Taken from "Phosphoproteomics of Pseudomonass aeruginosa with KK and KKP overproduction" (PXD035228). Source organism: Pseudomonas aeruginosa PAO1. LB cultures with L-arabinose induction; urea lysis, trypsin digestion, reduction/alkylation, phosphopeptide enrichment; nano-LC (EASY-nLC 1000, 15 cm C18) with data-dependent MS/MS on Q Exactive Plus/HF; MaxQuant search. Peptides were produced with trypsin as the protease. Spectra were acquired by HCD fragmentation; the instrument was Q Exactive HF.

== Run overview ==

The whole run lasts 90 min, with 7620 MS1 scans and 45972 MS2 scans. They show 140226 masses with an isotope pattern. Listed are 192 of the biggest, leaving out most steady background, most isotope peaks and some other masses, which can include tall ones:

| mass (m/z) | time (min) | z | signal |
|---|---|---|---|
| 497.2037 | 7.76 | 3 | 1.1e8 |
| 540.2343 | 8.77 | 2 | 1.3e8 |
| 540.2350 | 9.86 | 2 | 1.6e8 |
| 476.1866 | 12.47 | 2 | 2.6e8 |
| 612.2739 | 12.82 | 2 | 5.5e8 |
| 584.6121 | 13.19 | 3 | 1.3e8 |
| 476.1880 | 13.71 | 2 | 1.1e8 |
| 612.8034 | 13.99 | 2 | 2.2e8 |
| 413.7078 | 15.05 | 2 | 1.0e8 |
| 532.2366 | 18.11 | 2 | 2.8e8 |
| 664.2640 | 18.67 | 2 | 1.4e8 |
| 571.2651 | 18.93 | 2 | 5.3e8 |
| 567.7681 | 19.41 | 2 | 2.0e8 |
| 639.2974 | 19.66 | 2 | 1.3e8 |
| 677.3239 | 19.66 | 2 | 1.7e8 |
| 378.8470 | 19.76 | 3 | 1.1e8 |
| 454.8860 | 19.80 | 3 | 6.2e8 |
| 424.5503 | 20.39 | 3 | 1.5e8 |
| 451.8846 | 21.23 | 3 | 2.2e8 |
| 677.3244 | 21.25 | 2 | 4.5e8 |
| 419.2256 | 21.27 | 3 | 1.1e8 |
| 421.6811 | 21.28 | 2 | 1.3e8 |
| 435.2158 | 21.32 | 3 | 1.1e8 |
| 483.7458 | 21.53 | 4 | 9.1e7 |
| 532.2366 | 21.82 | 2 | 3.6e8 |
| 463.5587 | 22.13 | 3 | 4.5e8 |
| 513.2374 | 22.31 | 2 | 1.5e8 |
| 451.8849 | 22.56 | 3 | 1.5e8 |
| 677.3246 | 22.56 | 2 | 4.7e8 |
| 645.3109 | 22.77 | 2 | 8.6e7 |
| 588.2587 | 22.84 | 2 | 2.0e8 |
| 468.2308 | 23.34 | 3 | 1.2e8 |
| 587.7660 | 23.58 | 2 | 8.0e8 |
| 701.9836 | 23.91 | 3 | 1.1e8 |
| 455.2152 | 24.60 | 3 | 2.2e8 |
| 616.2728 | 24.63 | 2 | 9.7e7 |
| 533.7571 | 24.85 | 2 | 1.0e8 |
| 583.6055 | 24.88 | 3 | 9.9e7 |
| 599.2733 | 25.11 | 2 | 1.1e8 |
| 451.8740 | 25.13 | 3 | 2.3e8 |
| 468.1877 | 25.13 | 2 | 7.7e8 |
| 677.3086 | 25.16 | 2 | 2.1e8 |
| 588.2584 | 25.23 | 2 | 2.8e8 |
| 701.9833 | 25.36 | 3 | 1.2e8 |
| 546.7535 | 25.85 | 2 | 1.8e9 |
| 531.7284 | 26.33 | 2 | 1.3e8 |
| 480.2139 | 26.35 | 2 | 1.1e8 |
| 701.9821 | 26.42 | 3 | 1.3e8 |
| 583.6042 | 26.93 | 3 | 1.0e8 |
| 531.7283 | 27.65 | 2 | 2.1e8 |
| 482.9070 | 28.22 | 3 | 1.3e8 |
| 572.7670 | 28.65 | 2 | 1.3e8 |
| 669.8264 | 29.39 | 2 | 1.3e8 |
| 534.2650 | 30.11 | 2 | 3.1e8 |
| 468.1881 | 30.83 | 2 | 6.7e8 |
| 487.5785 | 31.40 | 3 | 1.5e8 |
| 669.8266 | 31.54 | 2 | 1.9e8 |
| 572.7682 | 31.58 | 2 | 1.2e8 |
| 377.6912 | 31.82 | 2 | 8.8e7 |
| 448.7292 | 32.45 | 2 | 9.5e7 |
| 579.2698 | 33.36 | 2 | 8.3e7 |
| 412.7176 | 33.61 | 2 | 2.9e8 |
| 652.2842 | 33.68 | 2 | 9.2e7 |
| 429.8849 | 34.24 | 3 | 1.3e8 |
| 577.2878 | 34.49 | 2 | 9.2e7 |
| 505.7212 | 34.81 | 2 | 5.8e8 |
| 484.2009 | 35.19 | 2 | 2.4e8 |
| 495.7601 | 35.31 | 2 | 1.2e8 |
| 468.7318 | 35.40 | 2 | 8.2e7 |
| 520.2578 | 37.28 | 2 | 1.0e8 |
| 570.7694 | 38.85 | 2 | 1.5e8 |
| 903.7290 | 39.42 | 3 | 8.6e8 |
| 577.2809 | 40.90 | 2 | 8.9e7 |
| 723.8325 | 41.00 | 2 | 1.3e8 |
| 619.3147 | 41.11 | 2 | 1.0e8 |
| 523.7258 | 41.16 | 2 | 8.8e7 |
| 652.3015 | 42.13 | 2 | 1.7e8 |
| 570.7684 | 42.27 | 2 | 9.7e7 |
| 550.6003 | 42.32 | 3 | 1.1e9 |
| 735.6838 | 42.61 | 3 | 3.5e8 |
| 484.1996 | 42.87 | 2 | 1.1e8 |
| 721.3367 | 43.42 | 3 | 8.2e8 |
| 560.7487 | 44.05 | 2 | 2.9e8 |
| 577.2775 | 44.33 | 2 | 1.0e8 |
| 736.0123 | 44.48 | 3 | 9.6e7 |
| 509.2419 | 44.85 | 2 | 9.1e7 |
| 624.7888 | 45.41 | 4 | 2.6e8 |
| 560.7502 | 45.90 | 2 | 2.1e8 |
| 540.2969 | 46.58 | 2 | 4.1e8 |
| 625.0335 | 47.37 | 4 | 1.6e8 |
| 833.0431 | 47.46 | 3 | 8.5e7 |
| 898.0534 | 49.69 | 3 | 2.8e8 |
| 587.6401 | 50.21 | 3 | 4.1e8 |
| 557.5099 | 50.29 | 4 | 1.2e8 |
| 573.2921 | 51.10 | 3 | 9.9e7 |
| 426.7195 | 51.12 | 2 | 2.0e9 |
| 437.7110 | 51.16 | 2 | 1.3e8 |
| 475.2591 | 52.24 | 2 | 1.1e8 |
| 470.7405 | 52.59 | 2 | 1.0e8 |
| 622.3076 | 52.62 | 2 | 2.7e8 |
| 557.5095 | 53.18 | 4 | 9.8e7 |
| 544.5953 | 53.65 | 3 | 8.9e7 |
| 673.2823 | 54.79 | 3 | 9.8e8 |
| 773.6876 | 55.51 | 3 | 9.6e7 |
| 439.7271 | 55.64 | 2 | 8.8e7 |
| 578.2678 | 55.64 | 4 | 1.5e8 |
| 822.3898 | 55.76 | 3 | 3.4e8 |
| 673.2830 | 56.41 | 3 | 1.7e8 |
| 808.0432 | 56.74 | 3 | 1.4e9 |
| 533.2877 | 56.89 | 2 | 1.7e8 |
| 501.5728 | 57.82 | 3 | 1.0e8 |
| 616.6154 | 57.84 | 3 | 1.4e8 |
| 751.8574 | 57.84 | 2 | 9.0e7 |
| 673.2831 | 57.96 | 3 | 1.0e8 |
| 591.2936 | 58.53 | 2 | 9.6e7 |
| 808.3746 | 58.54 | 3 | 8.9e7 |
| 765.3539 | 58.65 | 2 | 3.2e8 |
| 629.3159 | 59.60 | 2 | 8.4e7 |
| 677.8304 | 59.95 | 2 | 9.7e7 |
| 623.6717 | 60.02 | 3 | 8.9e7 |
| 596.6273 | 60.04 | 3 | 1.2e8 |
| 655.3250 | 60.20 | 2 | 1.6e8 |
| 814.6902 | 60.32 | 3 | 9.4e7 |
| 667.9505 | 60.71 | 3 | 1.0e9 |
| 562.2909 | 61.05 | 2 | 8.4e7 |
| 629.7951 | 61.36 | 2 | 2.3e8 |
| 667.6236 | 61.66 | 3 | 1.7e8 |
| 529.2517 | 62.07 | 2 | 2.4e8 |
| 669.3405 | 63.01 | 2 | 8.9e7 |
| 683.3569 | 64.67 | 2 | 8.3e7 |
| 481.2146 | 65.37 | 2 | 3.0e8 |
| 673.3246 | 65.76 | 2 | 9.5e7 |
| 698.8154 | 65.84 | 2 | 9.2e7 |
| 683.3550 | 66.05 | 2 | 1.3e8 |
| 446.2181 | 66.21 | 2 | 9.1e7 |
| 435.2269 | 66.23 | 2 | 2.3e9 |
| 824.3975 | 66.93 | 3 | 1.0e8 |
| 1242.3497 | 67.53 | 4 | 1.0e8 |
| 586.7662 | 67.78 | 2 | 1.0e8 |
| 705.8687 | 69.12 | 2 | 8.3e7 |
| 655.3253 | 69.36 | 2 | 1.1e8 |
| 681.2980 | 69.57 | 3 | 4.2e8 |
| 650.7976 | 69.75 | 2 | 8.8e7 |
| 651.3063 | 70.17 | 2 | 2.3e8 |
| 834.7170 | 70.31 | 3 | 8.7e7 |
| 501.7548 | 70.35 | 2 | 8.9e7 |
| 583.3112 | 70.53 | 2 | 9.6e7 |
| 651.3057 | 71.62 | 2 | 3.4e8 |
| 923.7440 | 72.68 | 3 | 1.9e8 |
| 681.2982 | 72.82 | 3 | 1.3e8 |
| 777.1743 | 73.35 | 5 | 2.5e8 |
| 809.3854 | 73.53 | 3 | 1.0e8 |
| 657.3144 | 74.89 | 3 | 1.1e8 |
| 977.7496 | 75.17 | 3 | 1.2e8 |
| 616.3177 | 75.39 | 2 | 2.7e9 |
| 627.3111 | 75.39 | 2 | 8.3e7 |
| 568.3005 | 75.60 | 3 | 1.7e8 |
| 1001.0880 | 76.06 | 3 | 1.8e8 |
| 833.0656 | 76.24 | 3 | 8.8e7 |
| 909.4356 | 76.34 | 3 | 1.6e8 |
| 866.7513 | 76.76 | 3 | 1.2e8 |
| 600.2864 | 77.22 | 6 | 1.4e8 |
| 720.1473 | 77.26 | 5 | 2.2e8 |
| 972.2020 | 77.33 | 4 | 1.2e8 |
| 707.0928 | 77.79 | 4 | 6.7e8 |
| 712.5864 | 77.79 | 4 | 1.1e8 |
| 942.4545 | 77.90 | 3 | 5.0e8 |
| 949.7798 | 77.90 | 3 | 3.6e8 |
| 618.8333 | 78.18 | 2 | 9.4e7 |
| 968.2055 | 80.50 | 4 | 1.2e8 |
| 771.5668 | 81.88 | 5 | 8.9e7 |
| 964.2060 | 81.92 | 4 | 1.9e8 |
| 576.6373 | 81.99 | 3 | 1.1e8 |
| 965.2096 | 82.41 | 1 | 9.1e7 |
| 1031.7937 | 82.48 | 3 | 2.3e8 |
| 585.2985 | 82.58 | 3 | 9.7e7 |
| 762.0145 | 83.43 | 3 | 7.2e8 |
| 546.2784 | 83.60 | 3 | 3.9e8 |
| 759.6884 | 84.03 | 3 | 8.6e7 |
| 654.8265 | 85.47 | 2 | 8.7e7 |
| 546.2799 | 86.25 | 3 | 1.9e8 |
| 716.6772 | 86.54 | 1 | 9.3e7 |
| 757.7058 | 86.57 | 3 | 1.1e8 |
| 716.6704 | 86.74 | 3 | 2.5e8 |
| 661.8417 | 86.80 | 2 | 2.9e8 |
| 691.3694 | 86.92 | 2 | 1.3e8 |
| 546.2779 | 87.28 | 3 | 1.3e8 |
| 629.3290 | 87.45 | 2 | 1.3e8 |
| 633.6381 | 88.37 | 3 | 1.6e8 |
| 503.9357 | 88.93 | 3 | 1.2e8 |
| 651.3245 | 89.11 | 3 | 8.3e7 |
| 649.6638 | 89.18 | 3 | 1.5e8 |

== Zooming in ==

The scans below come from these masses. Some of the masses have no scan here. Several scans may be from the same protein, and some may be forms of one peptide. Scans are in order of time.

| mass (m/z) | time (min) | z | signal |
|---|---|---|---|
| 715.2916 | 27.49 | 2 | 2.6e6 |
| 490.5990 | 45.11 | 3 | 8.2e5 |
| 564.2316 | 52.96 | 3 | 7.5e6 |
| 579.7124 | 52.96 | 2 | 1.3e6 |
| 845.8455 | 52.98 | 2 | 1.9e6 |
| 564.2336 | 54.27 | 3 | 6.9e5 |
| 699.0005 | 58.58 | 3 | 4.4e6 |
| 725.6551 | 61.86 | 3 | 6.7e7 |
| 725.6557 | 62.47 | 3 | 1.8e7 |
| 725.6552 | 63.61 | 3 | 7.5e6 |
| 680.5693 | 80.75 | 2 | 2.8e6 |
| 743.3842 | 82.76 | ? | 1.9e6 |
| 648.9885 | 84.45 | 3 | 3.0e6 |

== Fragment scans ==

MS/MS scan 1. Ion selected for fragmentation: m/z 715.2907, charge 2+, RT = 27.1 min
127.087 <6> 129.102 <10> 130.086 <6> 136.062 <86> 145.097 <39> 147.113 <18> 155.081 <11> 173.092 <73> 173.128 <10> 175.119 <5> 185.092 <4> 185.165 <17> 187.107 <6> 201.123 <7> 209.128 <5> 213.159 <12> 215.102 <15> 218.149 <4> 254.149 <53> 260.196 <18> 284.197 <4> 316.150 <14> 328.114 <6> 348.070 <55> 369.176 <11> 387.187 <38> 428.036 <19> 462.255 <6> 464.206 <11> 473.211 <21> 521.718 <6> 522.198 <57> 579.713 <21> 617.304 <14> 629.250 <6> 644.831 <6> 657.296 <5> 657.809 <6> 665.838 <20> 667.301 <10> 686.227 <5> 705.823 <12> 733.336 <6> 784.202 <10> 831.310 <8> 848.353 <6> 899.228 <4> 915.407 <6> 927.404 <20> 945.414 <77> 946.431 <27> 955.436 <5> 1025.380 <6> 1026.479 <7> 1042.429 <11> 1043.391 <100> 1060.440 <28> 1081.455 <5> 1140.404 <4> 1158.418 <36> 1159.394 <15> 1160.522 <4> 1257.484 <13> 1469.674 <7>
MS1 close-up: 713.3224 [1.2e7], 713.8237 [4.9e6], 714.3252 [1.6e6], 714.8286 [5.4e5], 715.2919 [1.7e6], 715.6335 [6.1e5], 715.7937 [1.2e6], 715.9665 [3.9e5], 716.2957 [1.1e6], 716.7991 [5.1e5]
Assignment: ATVDPDDSS[+79.9663]SDIK (confidence 60%); or ATVDPDDS[+79.9663]SSDIK (confidence 35%)
Too few site-determining ions to place the modification firmly.
Peak assignments for the leading candidate:
129.102 y1-H2O
130.086 y1-NH3
145.097 a2
147.113 y1
155.081 b2-H2O
173.092 b2
173.128 int TV-CO
187.107 int VD-CO
201.123 int TV
215.102 int VD
254.149 b3-H2O
260.196 y2
316.150 int TVD
328.114 int DPD
369.176 b4-H2O
387.187 b4
462.255 y4
473.211 y9-H3PO4++
522.198 y9++
579.713 y10++
629.250 y5
733.336 y7-H3PO4
831.310 y7
945.414 y9-H3PO4
1025.380 y9-H2O
1043.391 y9
1060.440 y10-H3PO4
1140.404 y10-H2O
1158.418 y10
1257.484 y11

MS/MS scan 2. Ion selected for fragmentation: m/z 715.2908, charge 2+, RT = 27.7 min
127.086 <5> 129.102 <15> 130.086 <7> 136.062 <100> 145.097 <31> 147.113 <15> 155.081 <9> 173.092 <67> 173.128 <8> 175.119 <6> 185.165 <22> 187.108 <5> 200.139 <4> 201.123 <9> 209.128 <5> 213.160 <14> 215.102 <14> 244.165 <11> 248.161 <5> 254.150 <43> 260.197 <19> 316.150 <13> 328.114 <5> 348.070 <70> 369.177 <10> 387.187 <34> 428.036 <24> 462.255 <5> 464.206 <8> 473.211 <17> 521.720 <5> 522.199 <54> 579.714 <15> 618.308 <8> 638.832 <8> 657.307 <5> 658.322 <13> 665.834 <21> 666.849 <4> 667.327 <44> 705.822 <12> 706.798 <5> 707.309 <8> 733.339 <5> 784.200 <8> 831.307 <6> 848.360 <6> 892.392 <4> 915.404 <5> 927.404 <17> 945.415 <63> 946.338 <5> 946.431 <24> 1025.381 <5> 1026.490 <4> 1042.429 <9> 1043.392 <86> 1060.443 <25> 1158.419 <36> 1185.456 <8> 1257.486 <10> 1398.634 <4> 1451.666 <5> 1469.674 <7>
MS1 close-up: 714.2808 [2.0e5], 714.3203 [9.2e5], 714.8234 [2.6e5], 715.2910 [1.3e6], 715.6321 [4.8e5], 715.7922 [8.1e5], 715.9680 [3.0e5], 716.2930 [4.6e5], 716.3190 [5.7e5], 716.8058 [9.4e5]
Assignment: ATVDPDDS[+79.9663]SSDIK (confidence 50%); or ATVDPDDSS[+79.9663]SDIK (confidence 45%)
Too few site-determining ions to place the modification firmly.
Peak assignments for the leading candidate:
129.102 y1-H2O
130.086 y1-NH3
145.097 a2
147.113 y1
155.081 b2-H2O
173.092 b2
173.128 int TV-CO
187.108 int VD-CO
201.123 int TV
215.102 int VD
244.165 a3
254.150 b3-H2O
260.197 y2
316.150 int TVD
328.114 int DPD
369.177 b4-H2O
387.187 b4
462.255 y4
473.211 y9-H3PO4++
522.199 y9++
579.714 y10++
618.308 y6-H3PO4
733.339 y7-H3PO4
831.307 y7
848.360 y8-H3PO4
945.415 y9-H3PO4
946.338 y8
1025.381 y9-H2O
1043.392 y9
1060.443 y10-H3PO4
1158.419 y10
1257.486 y11

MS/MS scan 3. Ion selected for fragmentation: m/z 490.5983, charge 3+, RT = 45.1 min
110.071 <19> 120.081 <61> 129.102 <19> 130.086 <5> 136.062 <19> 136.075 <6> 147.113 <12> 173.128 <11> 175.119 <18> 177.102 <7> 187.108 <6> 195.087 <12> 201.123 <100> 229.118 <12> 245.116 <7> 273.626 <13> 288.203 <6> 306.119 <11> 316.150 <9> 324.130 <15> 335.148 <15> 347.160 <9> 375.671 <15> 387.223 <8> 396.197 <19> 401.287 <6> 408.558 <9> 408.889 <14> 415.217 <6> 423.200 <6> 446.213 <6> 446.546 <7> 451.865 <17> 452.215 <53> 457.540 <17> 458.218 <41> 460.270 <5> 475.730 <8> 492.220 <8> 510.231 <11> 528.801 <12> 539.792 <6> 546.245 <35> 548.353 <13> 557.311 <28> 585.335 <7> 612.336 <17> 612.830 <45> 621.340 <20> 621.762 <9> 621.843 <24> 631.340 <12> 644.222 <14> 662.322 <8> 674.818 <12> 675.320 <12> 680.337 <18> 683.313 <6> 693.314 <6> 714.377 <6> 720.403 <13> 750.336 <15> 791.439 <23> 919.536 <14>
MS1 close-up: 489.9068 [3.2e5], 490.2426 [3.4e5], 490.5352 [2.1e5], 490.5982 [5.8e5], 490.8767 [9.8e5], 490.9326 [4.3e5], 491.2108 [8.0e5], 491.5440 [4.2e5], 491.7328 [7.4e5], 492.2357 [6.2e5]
Assignment: DIQGHKAGDFIIR (confidence 99%)
Peak assignments:
110.071 H immonium
120.081 F immonium
175.119 y1
195.087 int GH
201.123 a2
229.118 b2
288.203 y2
387.223 y7-H2O++
401.287 y3
460.270 y8++
528.801 y9++
548.353 y4
557.311 y10++
612.336 y11-H2O++
612.830 y11-NH3++
621.340 y11++
621.843 y11++ 13C
662.322 b6-NH3
720.403 y6
791.439 y7
919.536 y8

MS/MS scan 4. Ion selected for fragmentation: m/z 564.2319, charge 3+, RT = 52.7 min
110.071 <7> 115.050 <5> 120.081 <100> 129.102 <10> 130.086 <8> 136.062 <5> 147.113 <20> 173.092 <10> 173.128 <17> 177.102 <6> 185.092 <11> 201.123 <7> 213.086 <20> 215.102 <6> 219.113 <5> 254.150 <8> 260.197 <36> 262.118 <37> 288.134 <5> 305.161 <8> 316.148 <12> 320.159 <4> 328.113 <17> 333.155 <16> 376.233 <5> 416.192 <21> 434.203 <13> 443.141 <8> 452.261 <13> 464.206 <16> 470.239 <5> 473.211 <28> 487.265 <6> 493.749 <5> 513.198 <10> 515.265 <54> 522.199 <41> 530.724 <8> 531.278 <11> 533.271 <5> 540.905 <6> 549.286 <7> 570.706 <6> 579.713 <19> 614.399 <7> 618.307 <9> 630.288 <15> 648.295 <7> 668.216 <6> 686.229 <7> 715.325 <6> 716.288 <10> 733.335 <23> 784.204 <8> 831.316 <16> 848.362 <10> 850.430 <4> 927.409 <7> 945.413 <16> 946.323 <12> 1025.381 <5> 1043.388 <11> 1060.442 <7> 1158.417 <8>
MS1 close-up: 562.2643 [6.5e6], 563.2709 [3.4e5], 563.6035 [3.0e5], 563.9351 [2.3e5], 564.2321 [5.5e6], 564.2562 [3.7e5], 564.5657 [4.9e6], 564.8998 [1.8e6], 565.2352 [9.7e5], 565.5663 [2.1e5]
Assignment: GGFATVDPDDS[+79.9663]SSDIK (confidence 60%); or GGFATVDPDDSS[+79.9663]SDIK (confidence 20%); or GGFATVDPDDSSS[+79.9663]DIK (confidence 15%)
Too few site-determining ions to place the modification firmly.
Peak assignments for the leading candidate:
115.050 b2
120.081 F immonium
129.102 y1-H2O
130.086 y1-NH3
147.113 y1
173.092 int AT
173.128 int TV-CO
185.092 int DP-CO
201.123 int TV
213.086 int DP
215.102 int VD
219.113 int FA
260.197 y2
262.118 b3
305.161 a4
316.148 int TVD
320.159 int FAT
328.113 int DPD
333.155 b4
416.192 b5-H2O
434.203 b5
443.141 int DPDD
473.211 y9-H3PO4++
513.198 y9-H2O++
515.265 b6-H2O
522.199 y9++
530.724 y10-H3PO4++
531.278 y5-H2O
533.271 b6
549.286 y5
570.706 y10-H2O++
579.713 y10++
618.307 y6-H3PO4
630.288 b7-H2O
648.295 b7
716.288 y6
733.335 y7-H3PO4
831.316 y7
848.362 y8-H3PO4
945.413 y9-H3PO4
1025.381 y9-H2O
1043.388 y9
1060.442 y10-H3PO4
1158.417 y10

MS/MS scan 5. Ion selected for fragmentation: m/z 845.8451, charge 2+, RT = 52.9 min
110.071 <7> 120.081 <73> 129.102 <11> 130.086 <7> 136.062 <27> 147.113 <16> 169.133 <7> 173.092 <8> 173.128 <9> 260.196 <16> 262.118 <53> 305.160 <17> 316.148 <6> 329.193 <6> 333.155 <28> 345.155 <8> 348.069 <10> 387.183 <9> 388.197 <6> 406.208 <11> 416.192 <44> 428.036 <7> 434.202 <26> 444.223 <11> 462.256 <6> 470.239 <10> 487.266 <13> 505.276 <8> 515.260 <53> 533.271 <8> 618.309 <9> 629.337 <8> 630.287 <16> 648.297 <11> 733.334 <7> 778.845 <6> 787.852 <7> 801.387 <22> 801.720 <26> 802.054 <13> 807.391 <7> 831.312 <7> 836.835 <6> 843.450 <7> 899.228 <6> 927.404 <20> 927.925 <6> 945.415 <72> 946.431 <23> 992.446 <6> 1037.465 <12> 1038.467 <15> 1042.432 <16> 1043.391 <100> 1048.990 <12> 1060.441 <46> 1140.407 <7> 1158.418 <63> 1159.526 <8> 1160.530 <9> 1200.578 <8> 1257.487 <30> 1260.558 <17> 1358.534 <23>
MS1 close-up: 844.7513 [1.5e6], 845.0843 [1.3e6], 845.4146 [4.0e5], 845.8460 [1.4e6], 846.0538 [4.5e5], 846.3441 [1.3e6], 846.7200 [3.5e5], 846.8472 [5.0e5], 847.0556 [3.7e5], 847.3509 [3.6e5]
Assignment: GGFATVDPDDSS[+79.9663]SDIK (confidence 55%); or GGFATVDPDDS[+79.9663]SSDIK (confidence 40%)
Too few site-determining ions to place the modification firmly.
Peak assignments for the leading candidate:
120.081 F immonium
129.102 y1-H2O
130.086 y1-NH3
147.113 y1
173.092 int AT
260.196 y2
262.118 b3
305.160 a4
316.148 int TVD
333.155 b4
406.208 a5
416.192 b5-H2O
434.202 b5
462.256 y4
505.276 a6
515.260 b6-H2O
533.271 b6
618.309 y6-H3PO4
630.287 b7-H2O
648.297 b7
733.334 y7-H3PO4
831.312 y7
836.835 precursor-H2O++
945.415 y9-H3PO4
1043.391 y9
1060.441 y10-H3PO4
1140.407 y10-H2O
1158.418 y10
1257.487 y11
1260.558 y12-H3PO4
1358.534 y12

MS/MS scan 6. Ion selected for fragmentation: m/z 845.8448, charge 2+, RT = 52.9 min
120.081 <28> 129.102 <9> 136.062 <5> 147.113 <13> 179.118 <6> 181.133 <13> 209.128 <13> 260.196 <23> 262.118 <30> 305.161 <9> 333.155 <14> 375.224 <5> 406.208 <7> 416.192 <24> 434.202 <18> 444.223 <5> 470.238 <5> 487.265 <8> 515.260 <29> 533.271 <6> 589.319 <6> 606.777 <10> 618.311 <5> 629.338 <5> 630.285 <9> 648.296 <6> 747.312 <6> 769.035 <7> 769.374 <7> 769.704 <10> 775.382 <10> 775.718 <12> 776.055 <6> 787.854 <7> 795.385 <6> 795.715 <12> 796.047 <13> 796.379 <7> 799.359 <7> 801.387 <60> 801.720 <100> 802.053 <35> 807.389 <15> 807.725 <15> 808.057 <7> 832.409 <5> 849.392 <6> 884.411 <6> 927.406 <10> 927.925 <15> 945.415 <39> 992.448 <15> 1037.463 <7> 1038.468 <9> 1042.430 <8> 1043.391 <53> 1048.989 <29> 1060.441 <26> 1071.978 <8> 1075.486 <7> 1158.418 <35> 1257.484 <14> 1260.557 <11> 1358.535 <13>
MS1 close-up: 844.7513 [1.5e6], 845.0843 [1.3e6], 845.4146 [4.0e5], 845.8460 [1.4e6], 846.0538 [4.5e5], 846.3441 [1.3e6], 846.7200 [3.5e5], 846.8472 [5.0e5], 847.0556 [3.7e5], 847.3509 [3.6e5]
Assignment: GGFATVDPDDS[+79.9663]SSDIK (confidence 45%); or GGFATVDPDDSSS[+79.9663]DIK (confidence 30%); or GGFATVDPDDSS[+79.9663]SDIK (confidence 25%)
Too few site-determining ions to place the modification firmly.
Peak assignments for the leading candidate:
120.081 F immonium
129.102 y1-H2O
147.113 y1
260.196 y2
262.118 b3
305.161 a4
333.155 b4
375.224 y3
406.208 a5
416.192 b5-H2O
434.202 b5
515.260 b6-H2O
533.271 b6
618.311 y6-H3PO4
630.285 b7-H2O
648.296 b7
945.415 y9-H3PO4
1043.391 y9
1060.441 y10-H3PO4
1158.418 y10
1257.484 y11
1260.557 y12-H3PO4
1358.535 y12

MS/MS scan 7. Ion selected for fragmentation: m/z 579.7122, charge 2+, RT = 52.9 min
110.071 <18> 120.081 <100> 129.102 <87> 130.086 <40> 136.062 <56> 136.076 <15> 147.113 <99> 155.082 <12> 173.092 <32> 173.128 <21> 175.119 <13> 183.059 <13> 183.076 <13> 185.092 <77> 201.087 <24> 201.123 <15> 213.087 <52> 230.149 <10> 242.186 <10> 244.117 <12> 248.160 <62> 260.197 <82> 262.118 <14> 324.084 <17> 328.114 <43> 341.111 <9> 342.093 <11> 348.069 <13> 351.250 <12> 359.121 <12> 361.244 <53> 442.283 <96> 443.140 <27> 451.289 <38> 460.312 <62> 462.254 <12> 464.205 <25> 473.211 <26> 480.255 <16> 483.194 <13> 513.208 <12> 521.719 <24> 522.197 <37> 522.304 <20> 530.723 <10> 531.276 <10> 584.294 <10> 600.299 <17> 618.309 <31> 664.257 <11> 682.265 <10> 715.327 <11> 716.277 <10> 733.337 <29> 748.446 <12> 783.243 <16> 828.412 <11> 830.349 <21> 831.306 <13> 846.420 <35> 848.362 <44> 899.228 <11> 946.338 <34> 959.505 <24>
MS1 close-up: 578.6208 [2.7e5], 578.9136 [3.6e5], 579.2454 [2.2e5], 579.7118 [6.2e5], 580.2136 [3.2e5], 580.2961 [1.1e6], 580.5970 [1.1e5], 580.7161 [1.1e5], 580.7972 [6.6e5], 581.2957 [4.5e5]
Assignment: DPDDSS[+79.9663]SDIK (confidence 65%); or DPDDS[+79.9663]SSDIK (confidence 25%); or DPDDSSS[+79.9663]DIK (confidence 5%)
Too few site-determining ions to place the modification firmly.
Peak assignments for the leading candidate:
129.102 y1-H2O
130.086 y1-NH3
147.113 y1
185.092 a2
213.087 b2
242.186 y2-H2O
260.197 y2
328.114 b3
443.140 b4
462.254 y4
473.211 y9-H3PO4++
522.197 y9++
530.723 precursor-H3PO4++
531.276 y5-H3PO4
618.309 y6-H3PO4
733.337 y7-H3PO4
831.306 y7
848.362 y8-H3PO4
899.228 b8
946.338 y8

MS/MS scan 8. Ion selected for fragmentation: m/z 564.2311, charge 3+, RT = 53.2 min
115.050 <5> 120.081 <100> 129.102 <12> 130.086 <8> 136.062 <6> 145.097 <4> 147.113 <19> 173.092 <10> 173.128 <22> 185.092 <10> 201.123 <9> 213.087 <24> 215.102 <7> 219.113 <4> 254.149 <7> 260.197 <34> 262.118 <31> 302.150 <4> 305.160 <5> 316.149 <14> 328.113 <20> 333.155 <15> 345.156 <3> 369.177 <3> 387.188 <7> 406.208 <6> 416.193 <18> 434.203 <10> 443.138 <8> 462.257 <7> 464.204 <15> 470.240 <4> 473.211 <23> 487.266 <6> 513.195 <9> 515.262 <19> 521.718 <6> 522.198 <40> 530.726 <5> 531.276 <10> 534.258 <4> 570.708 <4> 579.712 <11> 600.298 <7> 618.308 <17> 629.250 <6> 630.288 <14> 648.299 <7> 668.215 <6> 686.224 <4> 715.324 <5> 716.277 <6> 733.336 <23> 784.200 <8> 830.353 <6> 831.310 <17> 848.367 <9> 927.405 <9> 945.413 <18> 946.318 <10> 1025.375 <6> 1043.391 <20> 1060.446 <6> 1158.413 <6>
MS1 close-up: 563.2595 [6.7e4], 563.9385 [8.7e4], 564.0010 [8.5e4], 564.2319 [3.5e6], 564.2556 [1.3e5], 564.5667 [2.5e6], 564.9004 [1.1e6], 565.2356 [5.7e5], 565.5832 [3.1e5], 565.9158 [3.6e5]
Assignment: GGFATVDPDDSS[+79.9663]SDIK (confidence 85%); or GGFATVDPDDSSS[+79.9663]DIK (confidence 10%)
Too few site-determining ions to place the modification firmly.
Peak assignments for the leading candidate:
115.050 b2
120.081 F immonium
129.102 y1-H2O
130.086 y1-NH3
145.097 int AT-CO
147.113 y1
173.092 int AT
173.128 int TV-CO
185.092 int DP-CO
201.123 int TV
213.087 int DP
215.102 int VD
219.113 int FA
260.197 y2
262.118 b3
305.160 a4
316.149 int TVD
328.113 int DPD
333.155 b4
387.188 int ATVD
406.208 a5
416.193 b5-H2O
434.203 b5
443.138 int DPDD
462.257 y4
473.211 y9-H3PO4++
513.195 y9-H2O++
515.262 b6-H2O
522.198 y9++
530.726 y10-H3PO4++
531.276 y5-H3PO4
570.708 y10-H2O++
579.712 y10++
618.308 y6-H3PO4
629.250 y5
630.288 b7-H2O
648.299 b7
716.277 y6
733.336 y7-H3PO4
831.310 y7
848.367 y8-H3PO4
945.413 y9-H3PO4
1025.375 y9-H2O
1043.391 y9
1060.446 y10-H3PO4
1158.413 y10

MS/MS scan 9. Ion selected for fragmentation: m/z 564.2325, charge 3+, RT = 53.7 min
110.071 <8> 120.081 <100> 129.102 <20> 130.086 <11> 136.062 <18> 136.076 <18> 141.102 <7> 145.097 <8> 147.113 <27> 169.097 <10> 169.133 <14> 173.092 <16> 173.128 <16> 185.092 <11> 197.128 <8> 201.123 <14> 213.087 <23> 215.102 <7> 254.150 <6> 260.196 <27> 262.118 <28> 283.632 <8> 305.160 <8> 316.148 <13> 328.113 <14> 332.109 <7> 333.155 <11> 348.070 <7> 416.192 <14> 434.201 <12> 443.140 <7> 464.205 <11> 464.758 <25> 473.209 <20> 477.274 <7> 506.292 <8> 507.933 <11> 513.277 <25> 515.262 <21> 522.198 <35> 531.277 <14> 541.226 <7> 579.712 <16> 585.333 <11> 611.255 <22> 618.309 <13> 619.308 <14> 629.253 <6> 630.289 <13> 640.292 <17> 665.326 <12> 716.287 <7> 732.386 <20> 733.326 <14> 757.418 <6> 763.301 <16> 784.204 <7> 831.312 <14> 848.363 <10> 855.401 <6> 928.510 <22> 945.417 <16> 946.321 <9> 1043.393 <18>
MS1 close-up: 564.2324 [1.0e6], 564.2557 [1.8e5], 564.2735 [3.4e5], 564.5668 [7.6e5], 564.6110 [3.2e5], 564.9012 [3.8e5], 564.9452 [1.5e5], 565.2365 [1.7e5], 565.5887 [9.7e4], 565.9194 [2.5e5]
Assignment: GGFATVDPDDSS[+79.9663]SDIK (confidence 50%); or GGFATVDPDDSSS[+79.9663]DIK (confidence 50%)
Too few site-determining ions to place the modification firmly.
Peak assignments for the leading candidate:
120.081 F immonium
129.102 y1-H2O
130.086 y1-NH3
145.097 int AT-CO
147.113 y1
173.092 int AT
173.128 int TV-CO
185.092 int DP-CO
201.123 int TV
213.087 int DP
215.102 int VD
260.196 y2
262.118 b3
305.160 a4
316.148 int TVD
328.113 int DPD
333.155 b4
416.192 b5-H2O
434.201 b5
443.140 int DPDD
473.209 y9-H3PO4++
515.262 b6-H2O
522.198 y9++
531.277 y5-H3PO4
579.712 y10++
618.309 y6-H3PO4
629.253 y5
630.289 b7-H2O
716.287 y6
831.312 y7
848.363 y8-H3PO4
945.417 y9-H3PO4
1043.393 y9

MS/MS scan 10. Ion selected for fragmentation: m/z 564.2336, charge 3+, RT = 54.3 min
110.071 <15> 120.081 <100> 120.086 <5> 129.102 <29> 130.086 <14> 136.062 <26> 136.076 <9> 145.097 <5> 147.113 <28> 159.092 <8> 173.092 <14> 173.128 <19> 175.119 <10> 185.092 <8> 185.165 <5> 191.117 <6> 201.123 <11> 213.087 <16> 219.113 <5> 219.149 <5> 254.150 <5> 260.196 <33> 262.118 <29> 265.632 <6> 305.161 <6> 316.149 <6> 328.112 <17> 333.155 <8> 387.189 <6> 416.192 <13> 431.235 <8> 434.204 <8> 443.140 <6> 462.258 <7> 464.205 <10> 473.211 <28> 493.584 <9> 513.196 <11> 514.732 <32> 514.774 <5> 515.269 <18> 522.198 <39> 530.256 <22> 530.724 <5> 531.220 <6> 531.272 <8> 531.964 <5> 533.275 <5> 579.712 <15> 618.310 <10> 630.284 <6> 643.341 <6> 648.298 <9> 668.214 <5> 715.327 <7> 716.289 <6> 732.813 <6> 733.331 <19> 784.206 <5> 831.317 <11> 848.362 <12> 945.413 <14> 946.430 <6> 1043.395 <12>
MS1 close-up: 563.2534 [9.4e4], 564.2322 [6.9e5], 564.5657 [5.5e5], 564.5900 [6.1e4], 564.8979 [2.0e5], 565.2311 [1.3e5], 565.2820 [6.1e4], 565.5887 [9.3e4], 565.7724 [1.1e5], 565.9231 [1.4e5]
The same precursor as scan 8. Shared peaks include that scan's y1, y2, y4, y6, y7, y9, y9++ and y10++.
Assignment: GGFATVDPDDSS[+79.9663]SDIK (confidence 70%); or GGFATVDPDDS[+79.9663]SSDIK (confidence 15%); or GGFATVDPDDSSS[+79.9663]DIK (confidence 10%)
Too few site-determining ions to place the modification firmly.
Peak assignments for the leading candidate:
120.081 F immonium
129.102 y1-H2O
130.086 y1-NH3
145.097 int AT-CO
147.113 y1
173.092 int AT
173.128 int TV-CO
185.092 int DP-CO
191.117 int FA-CO
201.123 int TV
213.087 int DP
219.113 int FA
260.196 y2
262.118 b3
305.161 a4
316.149 int TVD
328.112 int DPD
333.155 b4
387.189 int ATVD
416.192 b5-H2O
434.204 b5
443.140 int DPDD
462.258 y4
473.211 y9-H3PO4++
513.196 y9-H2O++
522.198 y9++
530.724 y10-H3PO4++
531.272 y5-H3PO4
533.275 b6
579.712 y10++
618.310 y6-H3PO4
630.284 b7-H2O
648.298 b7
716.289 y6
733.331 y7-H3PO4
831.317 y7
848.362 y8-H3PO4
945.413 y9-H3PO4
1043.395 y9

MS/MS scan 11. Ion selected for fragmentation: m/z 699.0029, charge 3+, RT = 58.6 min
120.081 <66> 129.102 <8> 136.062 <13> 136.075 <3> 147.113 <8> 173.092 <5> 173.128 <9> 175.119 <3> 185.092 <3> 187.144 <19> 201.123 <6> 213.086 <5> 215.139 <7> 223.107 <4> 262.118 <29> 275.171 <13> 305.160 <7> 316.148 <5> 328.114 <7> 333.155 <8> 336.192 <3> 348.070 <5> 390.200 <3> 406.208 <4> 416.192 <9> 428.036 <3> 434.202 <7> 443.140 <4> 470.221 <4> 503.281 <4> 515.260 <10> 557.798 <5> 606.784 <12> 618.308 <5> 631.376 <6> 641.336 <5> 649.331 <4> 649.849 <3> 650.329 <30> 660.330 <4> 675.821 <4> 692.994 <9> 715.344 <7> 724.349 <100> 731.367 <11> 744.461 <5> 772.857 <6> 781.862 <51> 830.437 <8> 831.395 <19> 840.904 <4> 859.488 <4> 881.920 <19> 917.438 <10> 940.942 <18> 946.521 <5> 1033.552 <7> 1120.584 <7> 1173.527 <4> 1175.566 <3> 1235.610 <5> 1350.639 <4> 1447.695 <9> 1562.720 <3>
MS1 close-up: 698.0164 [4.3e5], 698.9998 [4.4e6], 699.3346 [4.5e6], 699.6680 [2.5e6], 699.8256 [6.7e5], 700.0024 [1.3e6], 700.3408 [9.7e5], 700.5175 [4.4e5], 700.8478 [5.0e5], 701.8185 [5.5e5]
Relative to scan 8, the neutral mass is about 404.32 Da heavier. Recurring here: that scan's b3, b4, b5 and y1. Shifted by that mass, divided by the ion's charge: scan 8's y5 to 1033.552 (y10 here), y6 to 1120.584 (y11 here), y7 to 1235.610 (y12 here), y9 to 1447.695 (y14 here), y9++ to 724.349 (y14++ here).
Assignment: GGFATVDPDDSSSDIKLDGAK (confidence 99%)
Peak assignments:
120.081 F immonium
129.102 y1-H2O
147.113 y1
173.092 int AT
185.092 int DP-CO
201.123 y2-NH3
213.086 int DP
262.118 b3
275.171 y3
305.160 a4
316.148 int TVD
328.114 int DPD
333.155 b4
390.200 y4
406.208 a5
416.192 b5-H2O
434.202 b5
443.140 int DPDD
503.281 y5
515.260 b6-H2O
618.308 y12++
631.376 y6
675.821 y13++
692.994 precursor-H2O+++
715.344 y14-H2O++
724.349 y14++
744.461 y7
772.857 y15-H2O++
781.862 y15++
831.395 y16++
859.488 y8
881.920 y17++
917.438 y18++
946.521 y9
1033.552 y10
1120.584 y11
1235.610 y12
1350.639 y13
1447.695 y14
1562.720 y15

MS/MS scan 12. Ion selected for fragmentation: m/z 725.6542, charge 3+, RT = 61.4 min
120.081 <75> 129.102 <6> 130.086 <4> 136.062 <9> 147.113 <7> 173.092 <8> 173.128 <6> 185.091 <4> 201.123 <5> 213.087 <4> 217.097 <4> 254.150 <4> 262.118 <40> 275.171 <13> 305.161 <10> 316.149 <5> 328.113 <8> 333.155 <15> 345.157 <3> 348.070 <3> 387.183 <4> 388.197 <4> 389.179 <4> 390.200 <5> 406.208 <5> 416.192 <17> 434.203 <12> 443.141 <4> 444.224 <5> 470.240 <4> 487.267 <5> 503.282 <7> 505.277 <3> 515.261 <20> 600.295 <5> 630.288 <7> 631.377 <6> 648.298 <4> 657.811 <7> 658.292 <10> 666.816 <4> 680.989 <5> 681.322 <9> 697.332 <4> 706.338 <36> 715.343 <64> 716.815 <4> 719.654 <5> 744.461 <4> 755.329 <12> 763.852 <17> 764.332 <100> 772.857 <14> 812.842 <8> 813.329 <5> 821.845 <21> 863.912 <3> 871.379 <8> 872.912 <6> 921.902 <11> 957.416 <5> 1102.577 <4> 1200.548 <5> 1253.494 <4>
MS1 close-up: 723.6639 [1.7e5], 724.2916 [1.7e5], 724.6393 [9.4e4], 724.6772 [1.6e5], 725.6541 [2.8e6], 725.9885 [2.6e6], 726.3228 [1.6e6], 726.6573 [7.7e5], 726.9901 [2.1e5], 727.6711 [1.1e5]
Assignment: GGFATVDPDDSSS[+79.9663]DIKLDGAK (confidence 45%); or GGFATVDPDDSS[+79.9663]SDIKLDGAK (confidence 35%); or GGFATVDPDDS[+79.9663]SSDIKLDGAK (confidence 20%)
Too few site-determining ions to place the modification firmly.
Peak assignments for the leading candidate:
120.081 F immonium
129.102 y1-H2O
130.086 y1-NH3
147.113 y1
173.092 int AT
185.091 int DP-CO
201.123 y2-NH3
213.087 int DP
262.118 b3
275.171 y3
305.161 a4
316.149 int TVD
328.113 int DPD
333.155 b4
390.200 y4
406.208 a5
416.192 b5-H2O
434.203 b5
443.141 int DPDD
503.282 y5
515.261 b6-H2O
630.288 b7-H2O
631.377 y6
648.298 b7
658.292 y12++
666.816 y13-H3PO4++
715.343 y14-H3PO4++
719.654 precursor-H2O+++
744.461 y7
755.329 y14-H2O++
764.332 y14++
772.857 y15-H3PO4++
812.842 y15-H2O++
813.329 y15-NH3++
821.845 y15++
871.379 y16++
872.912 y17-H3PO4++
921.902 y17++
957.416 y18++
1102.577 y11-H3PO4
1200.548 y11

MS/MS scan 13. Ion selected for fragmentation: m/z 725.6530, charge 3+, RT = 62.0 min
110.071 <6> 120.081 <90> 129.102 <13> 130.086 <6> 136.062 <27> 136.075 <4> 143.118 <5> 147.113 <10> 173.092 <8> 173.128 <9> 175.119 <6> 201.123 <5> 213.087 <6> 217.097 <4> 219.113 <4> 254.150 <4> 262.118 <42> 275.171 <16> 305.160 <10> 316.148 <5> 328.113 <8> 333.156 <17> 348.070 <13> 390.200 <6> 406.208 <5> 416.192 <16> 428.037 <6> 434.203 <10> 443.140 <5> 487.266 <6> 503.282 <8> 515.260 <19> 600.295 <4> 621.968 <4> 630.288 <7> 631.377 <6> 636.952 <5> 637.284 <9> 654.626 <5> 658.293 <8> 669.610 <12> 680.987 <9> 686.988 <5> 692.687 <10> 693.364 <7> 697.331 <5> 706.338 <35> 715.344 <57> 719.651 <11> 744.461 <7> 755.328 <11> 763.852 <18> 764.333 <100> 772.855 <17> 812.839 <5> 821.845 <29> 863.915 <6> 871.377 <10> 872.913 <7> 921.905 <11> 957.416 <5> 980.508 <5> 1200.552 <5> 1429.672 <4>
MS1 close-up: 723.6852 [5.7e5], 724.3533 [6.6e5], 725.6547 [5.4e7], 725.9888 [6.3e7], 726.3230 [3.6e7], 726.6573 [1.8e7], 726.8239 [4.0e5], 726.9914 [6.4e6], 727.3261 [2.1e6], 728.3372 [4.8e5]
Assignment: GGFATVDPDDSSS[+79.9663]DIKLDGAK (confidence 35%); or GGFATVDPDDSS[+79.9663]SDIKLDGAK (confidence 35%); or GGFATVDPDDS[+79.9663]SSDIKLDGAK (confidence 25%)
Too few site-determining ions to place the modification firmly.
Peak assignments for the leading candidate:
120.081 F immonium
129.102 y1-H2O
130.086 y1-NH3
147.113 y1
173.092 int AT
201.123 y2-NH3
213.087 int DP
219.113 int FA
262.118 b3
275.171 y3
305.160 a4
316.148 int TVD
328.113 int DPD
333.156 b4
390.200 y4
406.208 a5
416.192 b5-H2O
434.203 b5
443.140 int DPDD
503.282 y5
515.260 b6-H2O
630.288 b7-H2O
631.377 y6
658.293 y12++
715.344 y14-H3PO4++
719.651 precursor-H2O+++
744.461 y7
755.328 y14-H2O++
764.333 y14++
772.855 y15-H3PO4++
812.839 y15-H2O++
821.845 y15++
871.377 y16++
872.913 y17-H3PO4++
921.905 y17++
957.416 y18++
1200.552 y11
1429.672 y14-H3PO4

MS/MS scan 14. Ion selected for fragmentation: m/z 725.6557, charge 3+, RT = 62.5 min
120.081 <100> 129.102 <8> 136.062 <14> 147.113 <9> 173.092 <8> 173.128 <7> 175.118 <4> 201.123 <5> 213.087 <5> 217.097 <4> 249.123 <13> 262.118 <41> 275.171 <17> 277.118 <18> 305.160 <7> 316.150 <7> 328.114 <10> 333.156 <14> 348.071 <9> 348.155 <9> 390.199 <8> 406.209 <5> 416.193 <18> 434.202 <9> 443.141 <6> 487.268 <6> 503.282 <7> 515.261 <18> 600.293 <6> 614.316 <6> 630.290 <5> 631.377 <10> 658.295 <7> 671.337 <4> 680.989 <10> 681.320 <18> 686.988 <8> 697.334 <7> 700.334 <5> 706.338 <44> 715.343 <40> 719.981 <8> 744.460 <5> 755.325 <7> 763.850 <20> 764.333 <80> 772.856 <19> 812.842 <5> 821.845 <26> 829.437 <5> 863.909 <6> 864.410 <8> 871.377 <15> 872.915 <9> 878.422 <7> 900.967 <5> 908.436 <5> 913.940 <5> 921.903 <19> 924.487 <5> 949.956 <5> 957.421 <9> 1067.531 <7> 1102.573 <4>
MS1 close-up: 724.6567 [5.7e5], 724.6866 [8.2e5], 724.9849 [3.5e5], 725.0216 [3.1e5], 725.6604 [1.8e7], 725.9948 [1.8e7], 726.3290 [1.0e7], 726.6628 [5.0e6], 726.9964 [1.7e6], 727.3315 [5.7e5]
Assignment: GGFATVDPDDSSS[+79.9663]DIKLDGAK (confidence 35%); or GGFATVDPDDSS[+79.9663]SDIKLDGAK (confidence 35%); or GGFATVDPDDS[+79.9663]SSDIKLDGAK (confidence 25%)
Too few site-determining ions to place the modification firmly.
Peak assignments for the leading candidate:
120.081 F immonium
129.102 y1-H2O
147.113 y1
173.092 int AT
201.123 y2-NH3
213.087 int DP
262.118 b3
275.171 y3
305.160 a4
316.150 int TVD
328.114 int DPD
333.156 b4
390.199 y4
406.209 a5
416.193 b5-H2O
434.202 b5
443.141 int DPDD
503.282 y5
515.261 b6-H2O
630.290 b7-H2O
631.377 y6
658.295 y12++
715.343 y14-H3PO4++
719.981 precursor-NH3+++
744.460 y7
755.325 y14-H2O++
764.333 y14++
772.856 y15-H3PO4++
812.842 y15-H2O++
821.845 y15++
871.377 y16++
872.915 y17-H3PO4++
908.436 y18-H3PO4++
921.903 y17++
957.421 y18++
1102.573 y11-H3PO4

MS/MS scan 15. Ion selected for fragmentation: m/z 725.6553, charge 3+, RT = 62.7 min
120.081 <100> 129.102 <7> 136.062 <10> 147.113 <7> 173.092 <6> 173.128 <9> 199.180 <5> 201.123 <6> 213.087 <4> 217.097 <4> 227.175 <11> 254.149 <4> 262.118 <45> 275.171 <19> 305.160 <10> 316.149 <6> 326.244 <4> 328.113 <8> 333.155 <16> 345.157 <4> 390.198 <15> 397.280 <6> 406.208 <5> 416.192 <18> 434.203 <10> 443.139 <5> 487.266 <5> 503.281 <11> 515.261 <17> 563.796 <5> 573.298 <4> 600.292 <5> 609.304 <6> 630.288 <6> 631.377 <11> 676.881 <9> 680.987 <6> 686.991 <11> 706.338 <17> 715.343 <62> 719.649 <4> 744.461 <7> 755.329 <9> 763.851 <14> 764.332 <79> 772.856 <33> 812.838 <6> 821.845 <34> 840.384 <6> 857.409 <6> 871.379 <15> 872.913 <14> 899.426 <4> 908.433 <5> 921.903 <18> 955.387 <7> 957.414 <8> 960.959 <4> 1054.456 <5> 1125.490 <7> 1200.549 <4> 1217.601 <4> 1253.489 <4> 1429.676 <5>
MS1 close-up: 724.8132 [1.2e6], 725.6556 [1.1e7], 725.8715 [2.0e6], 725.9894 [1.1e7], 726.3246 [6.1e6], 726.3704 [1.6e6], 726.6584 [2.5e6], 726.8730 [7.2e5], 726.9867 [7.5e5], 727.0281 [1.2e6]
Assignment: GGFATVDPDDSS[+79.9663]SDIKLDGAK (confidence 35%); or GGFATVDPDDSSS[+79.9663]DIKLDGAK (confidence 35%); or GGFATVDPDDS[+79.9663]SSDIKLDGAK (confidence 30%)
Too few site-determining ions to place the modification firmly.
Peak assignments for the leading candidate:
120.081 F immonium
129.102 y1-H2O
147.113 y1
173.092 int AT
201.123 y2-NH3
213.087 int DP
262.118 b3
275.171 y3
305.160 a4
316.149 int TVD
328.113 int DPD
333.155 b4
390.198 y4
406.208 a5
416.192 b5-H2O
434.203 b5
443.139 int DPDD
503.281 y5
515.261 b6-H2O
609.304 y12-H3PO4++
630.288 b7-H2O
631.377 y6
715.343 y14-H3PO4++
719.649 precursor-H2O+++
744.461 y7
755.329 y14-H2O++
764.332 y14++
772.856 y15-H3PO4++
812.838 y15-H2O++
821.845 y15++
871.379 y16++
872.913 y17-H3PO4++
908.433 y18-H3PO4++
921.903 y17++
957.414 y18++
1200.549 y11
1217.601 y12-H3PO4
1429.676 y14-H3PO4

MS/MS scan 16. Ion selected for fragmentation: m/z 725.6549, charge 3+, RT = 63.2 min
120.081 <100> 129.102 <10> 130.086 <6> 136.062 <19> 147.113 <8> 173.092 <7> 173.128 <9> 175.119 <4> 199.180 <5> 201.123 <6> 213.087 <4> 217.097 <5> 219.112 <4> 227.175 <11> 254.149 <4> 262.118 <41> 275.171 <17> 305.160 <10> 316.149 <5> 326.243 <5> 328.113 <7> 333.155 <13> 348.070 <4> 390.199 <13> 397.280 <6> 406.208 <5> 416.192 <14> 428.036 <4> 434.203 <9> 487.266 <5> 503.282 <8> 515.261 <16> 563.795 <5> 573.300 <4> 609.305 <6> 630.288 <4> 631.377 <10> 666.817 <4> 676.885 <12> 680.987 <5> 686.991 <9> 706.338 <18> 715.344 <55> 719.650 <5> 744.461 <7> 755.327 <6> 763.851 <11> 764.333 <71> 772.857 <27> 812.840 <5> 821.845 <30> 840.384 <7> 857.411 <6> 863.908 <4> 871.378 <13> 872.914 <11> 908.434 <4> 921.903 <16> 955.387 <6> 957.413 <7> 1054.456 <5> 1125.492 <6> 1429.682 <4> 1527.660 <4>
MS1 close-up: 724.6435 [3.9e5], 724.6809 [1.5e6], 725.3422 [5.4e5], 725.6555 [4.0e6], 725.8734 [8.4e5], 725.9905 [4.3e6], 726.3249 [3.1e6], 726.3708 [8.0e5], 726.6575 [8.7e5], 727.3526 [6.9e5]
Assignment: GGFATVDPDDSS[+79.9663]SDIKLDGAK (confidence 35%); or GGFATVDPDDS[+79.9663]SSDIKLDGAK (confidence 35%); or GGFATVDPDDSSS[+79.9663]DIKLDGAK (confidence 30%)
Too few site-determining ions to place the modification firmly.
Peak assignments for the leading candidate:
120.081 F immonium
129.102 y1-H2O
130.086 y1-NH3
147.113 y1
173.092 int AT
201.123 y2-NH3
213.087 int DP
219.112 int FA
262.118 b3
275.171 y3
305.160 a4
316.149 int TVD
328.113 int DPD
333.155 b4
390.199 y4
406.208 a5
416.192 b5-H2O
434.203 b5
503.282 y5
515.261 b6-H2O
609.305 y12-H3PO4++
630.288 b7-H2O
631.377 y6
666.817 y13-H3PO4++
715.344 y14-H3PO4++
719.650 precursor-H2O+++
744.461 y7
755.327 y14-H2O++
764.333 y14++
772.857 y15-H3PO4++
812.840 y15-H2O++
821.845 y15++
871.378 y16++
872.914 y17-H3PO4++
908.434 y18-H3PO4++
921.903 y17++
957.413 y18++
1429.682 y14-H3PO4
1527.660 y14

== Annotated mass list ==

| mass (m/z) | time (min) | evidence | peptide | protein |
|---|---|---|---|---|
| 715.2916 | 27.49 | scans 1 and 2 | ATVDPDDSS[+79.9663]SDIK (site uncertain) | oprG |
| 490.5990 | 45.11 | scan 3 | DIQGHKAGDFIIR | oprG |
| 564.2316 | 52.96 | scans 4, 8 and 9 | GGFATVDPDDSS[+79.9663]SDIK (site uncertain) | oprG |
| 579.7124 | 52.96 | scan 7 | DPDDSS[+79.9663]SDIK (site uncertain) | oprG |
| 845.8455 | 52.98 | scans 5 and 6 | GGFATVDPDDSS[+79.9663]SDIK (site uncertain) | oprG |
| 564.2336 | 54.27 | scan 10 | GGFATVDPDDSS[+79.9663]SDIK (site uncertain) | oprG |
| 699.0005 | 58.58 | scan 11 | GGFATVDPDDSSSDIKLDGAK | oprG |
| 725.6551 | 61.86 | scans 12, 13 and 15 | GGFATVDPDDSSS[+79.9663]DIKLDGAK (site uncertain) | oprG |
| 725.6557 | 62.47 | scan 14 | GGFATVDPDDSSS[+79.9663]DIKLDGAK (site uncertain) | oprG |
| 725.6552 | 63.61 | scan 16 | GGFATVDPDDSS[+79.9663]SDIKLDGAK (site uncertain) | oprG |
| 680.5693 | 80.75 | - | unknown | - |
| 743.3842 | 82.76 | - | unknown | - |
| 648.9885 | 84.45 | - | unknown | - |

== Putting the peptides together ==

- Scans 1, 2, 3, 4, 5, 6, 7, 8, 9, 10, 11, 12, 13, 14, 15 and 16: 5 peptides of Outer membrane protein OprG (oprG, Q9HWW1). These scans cover residues 23-56 of its 232 residues.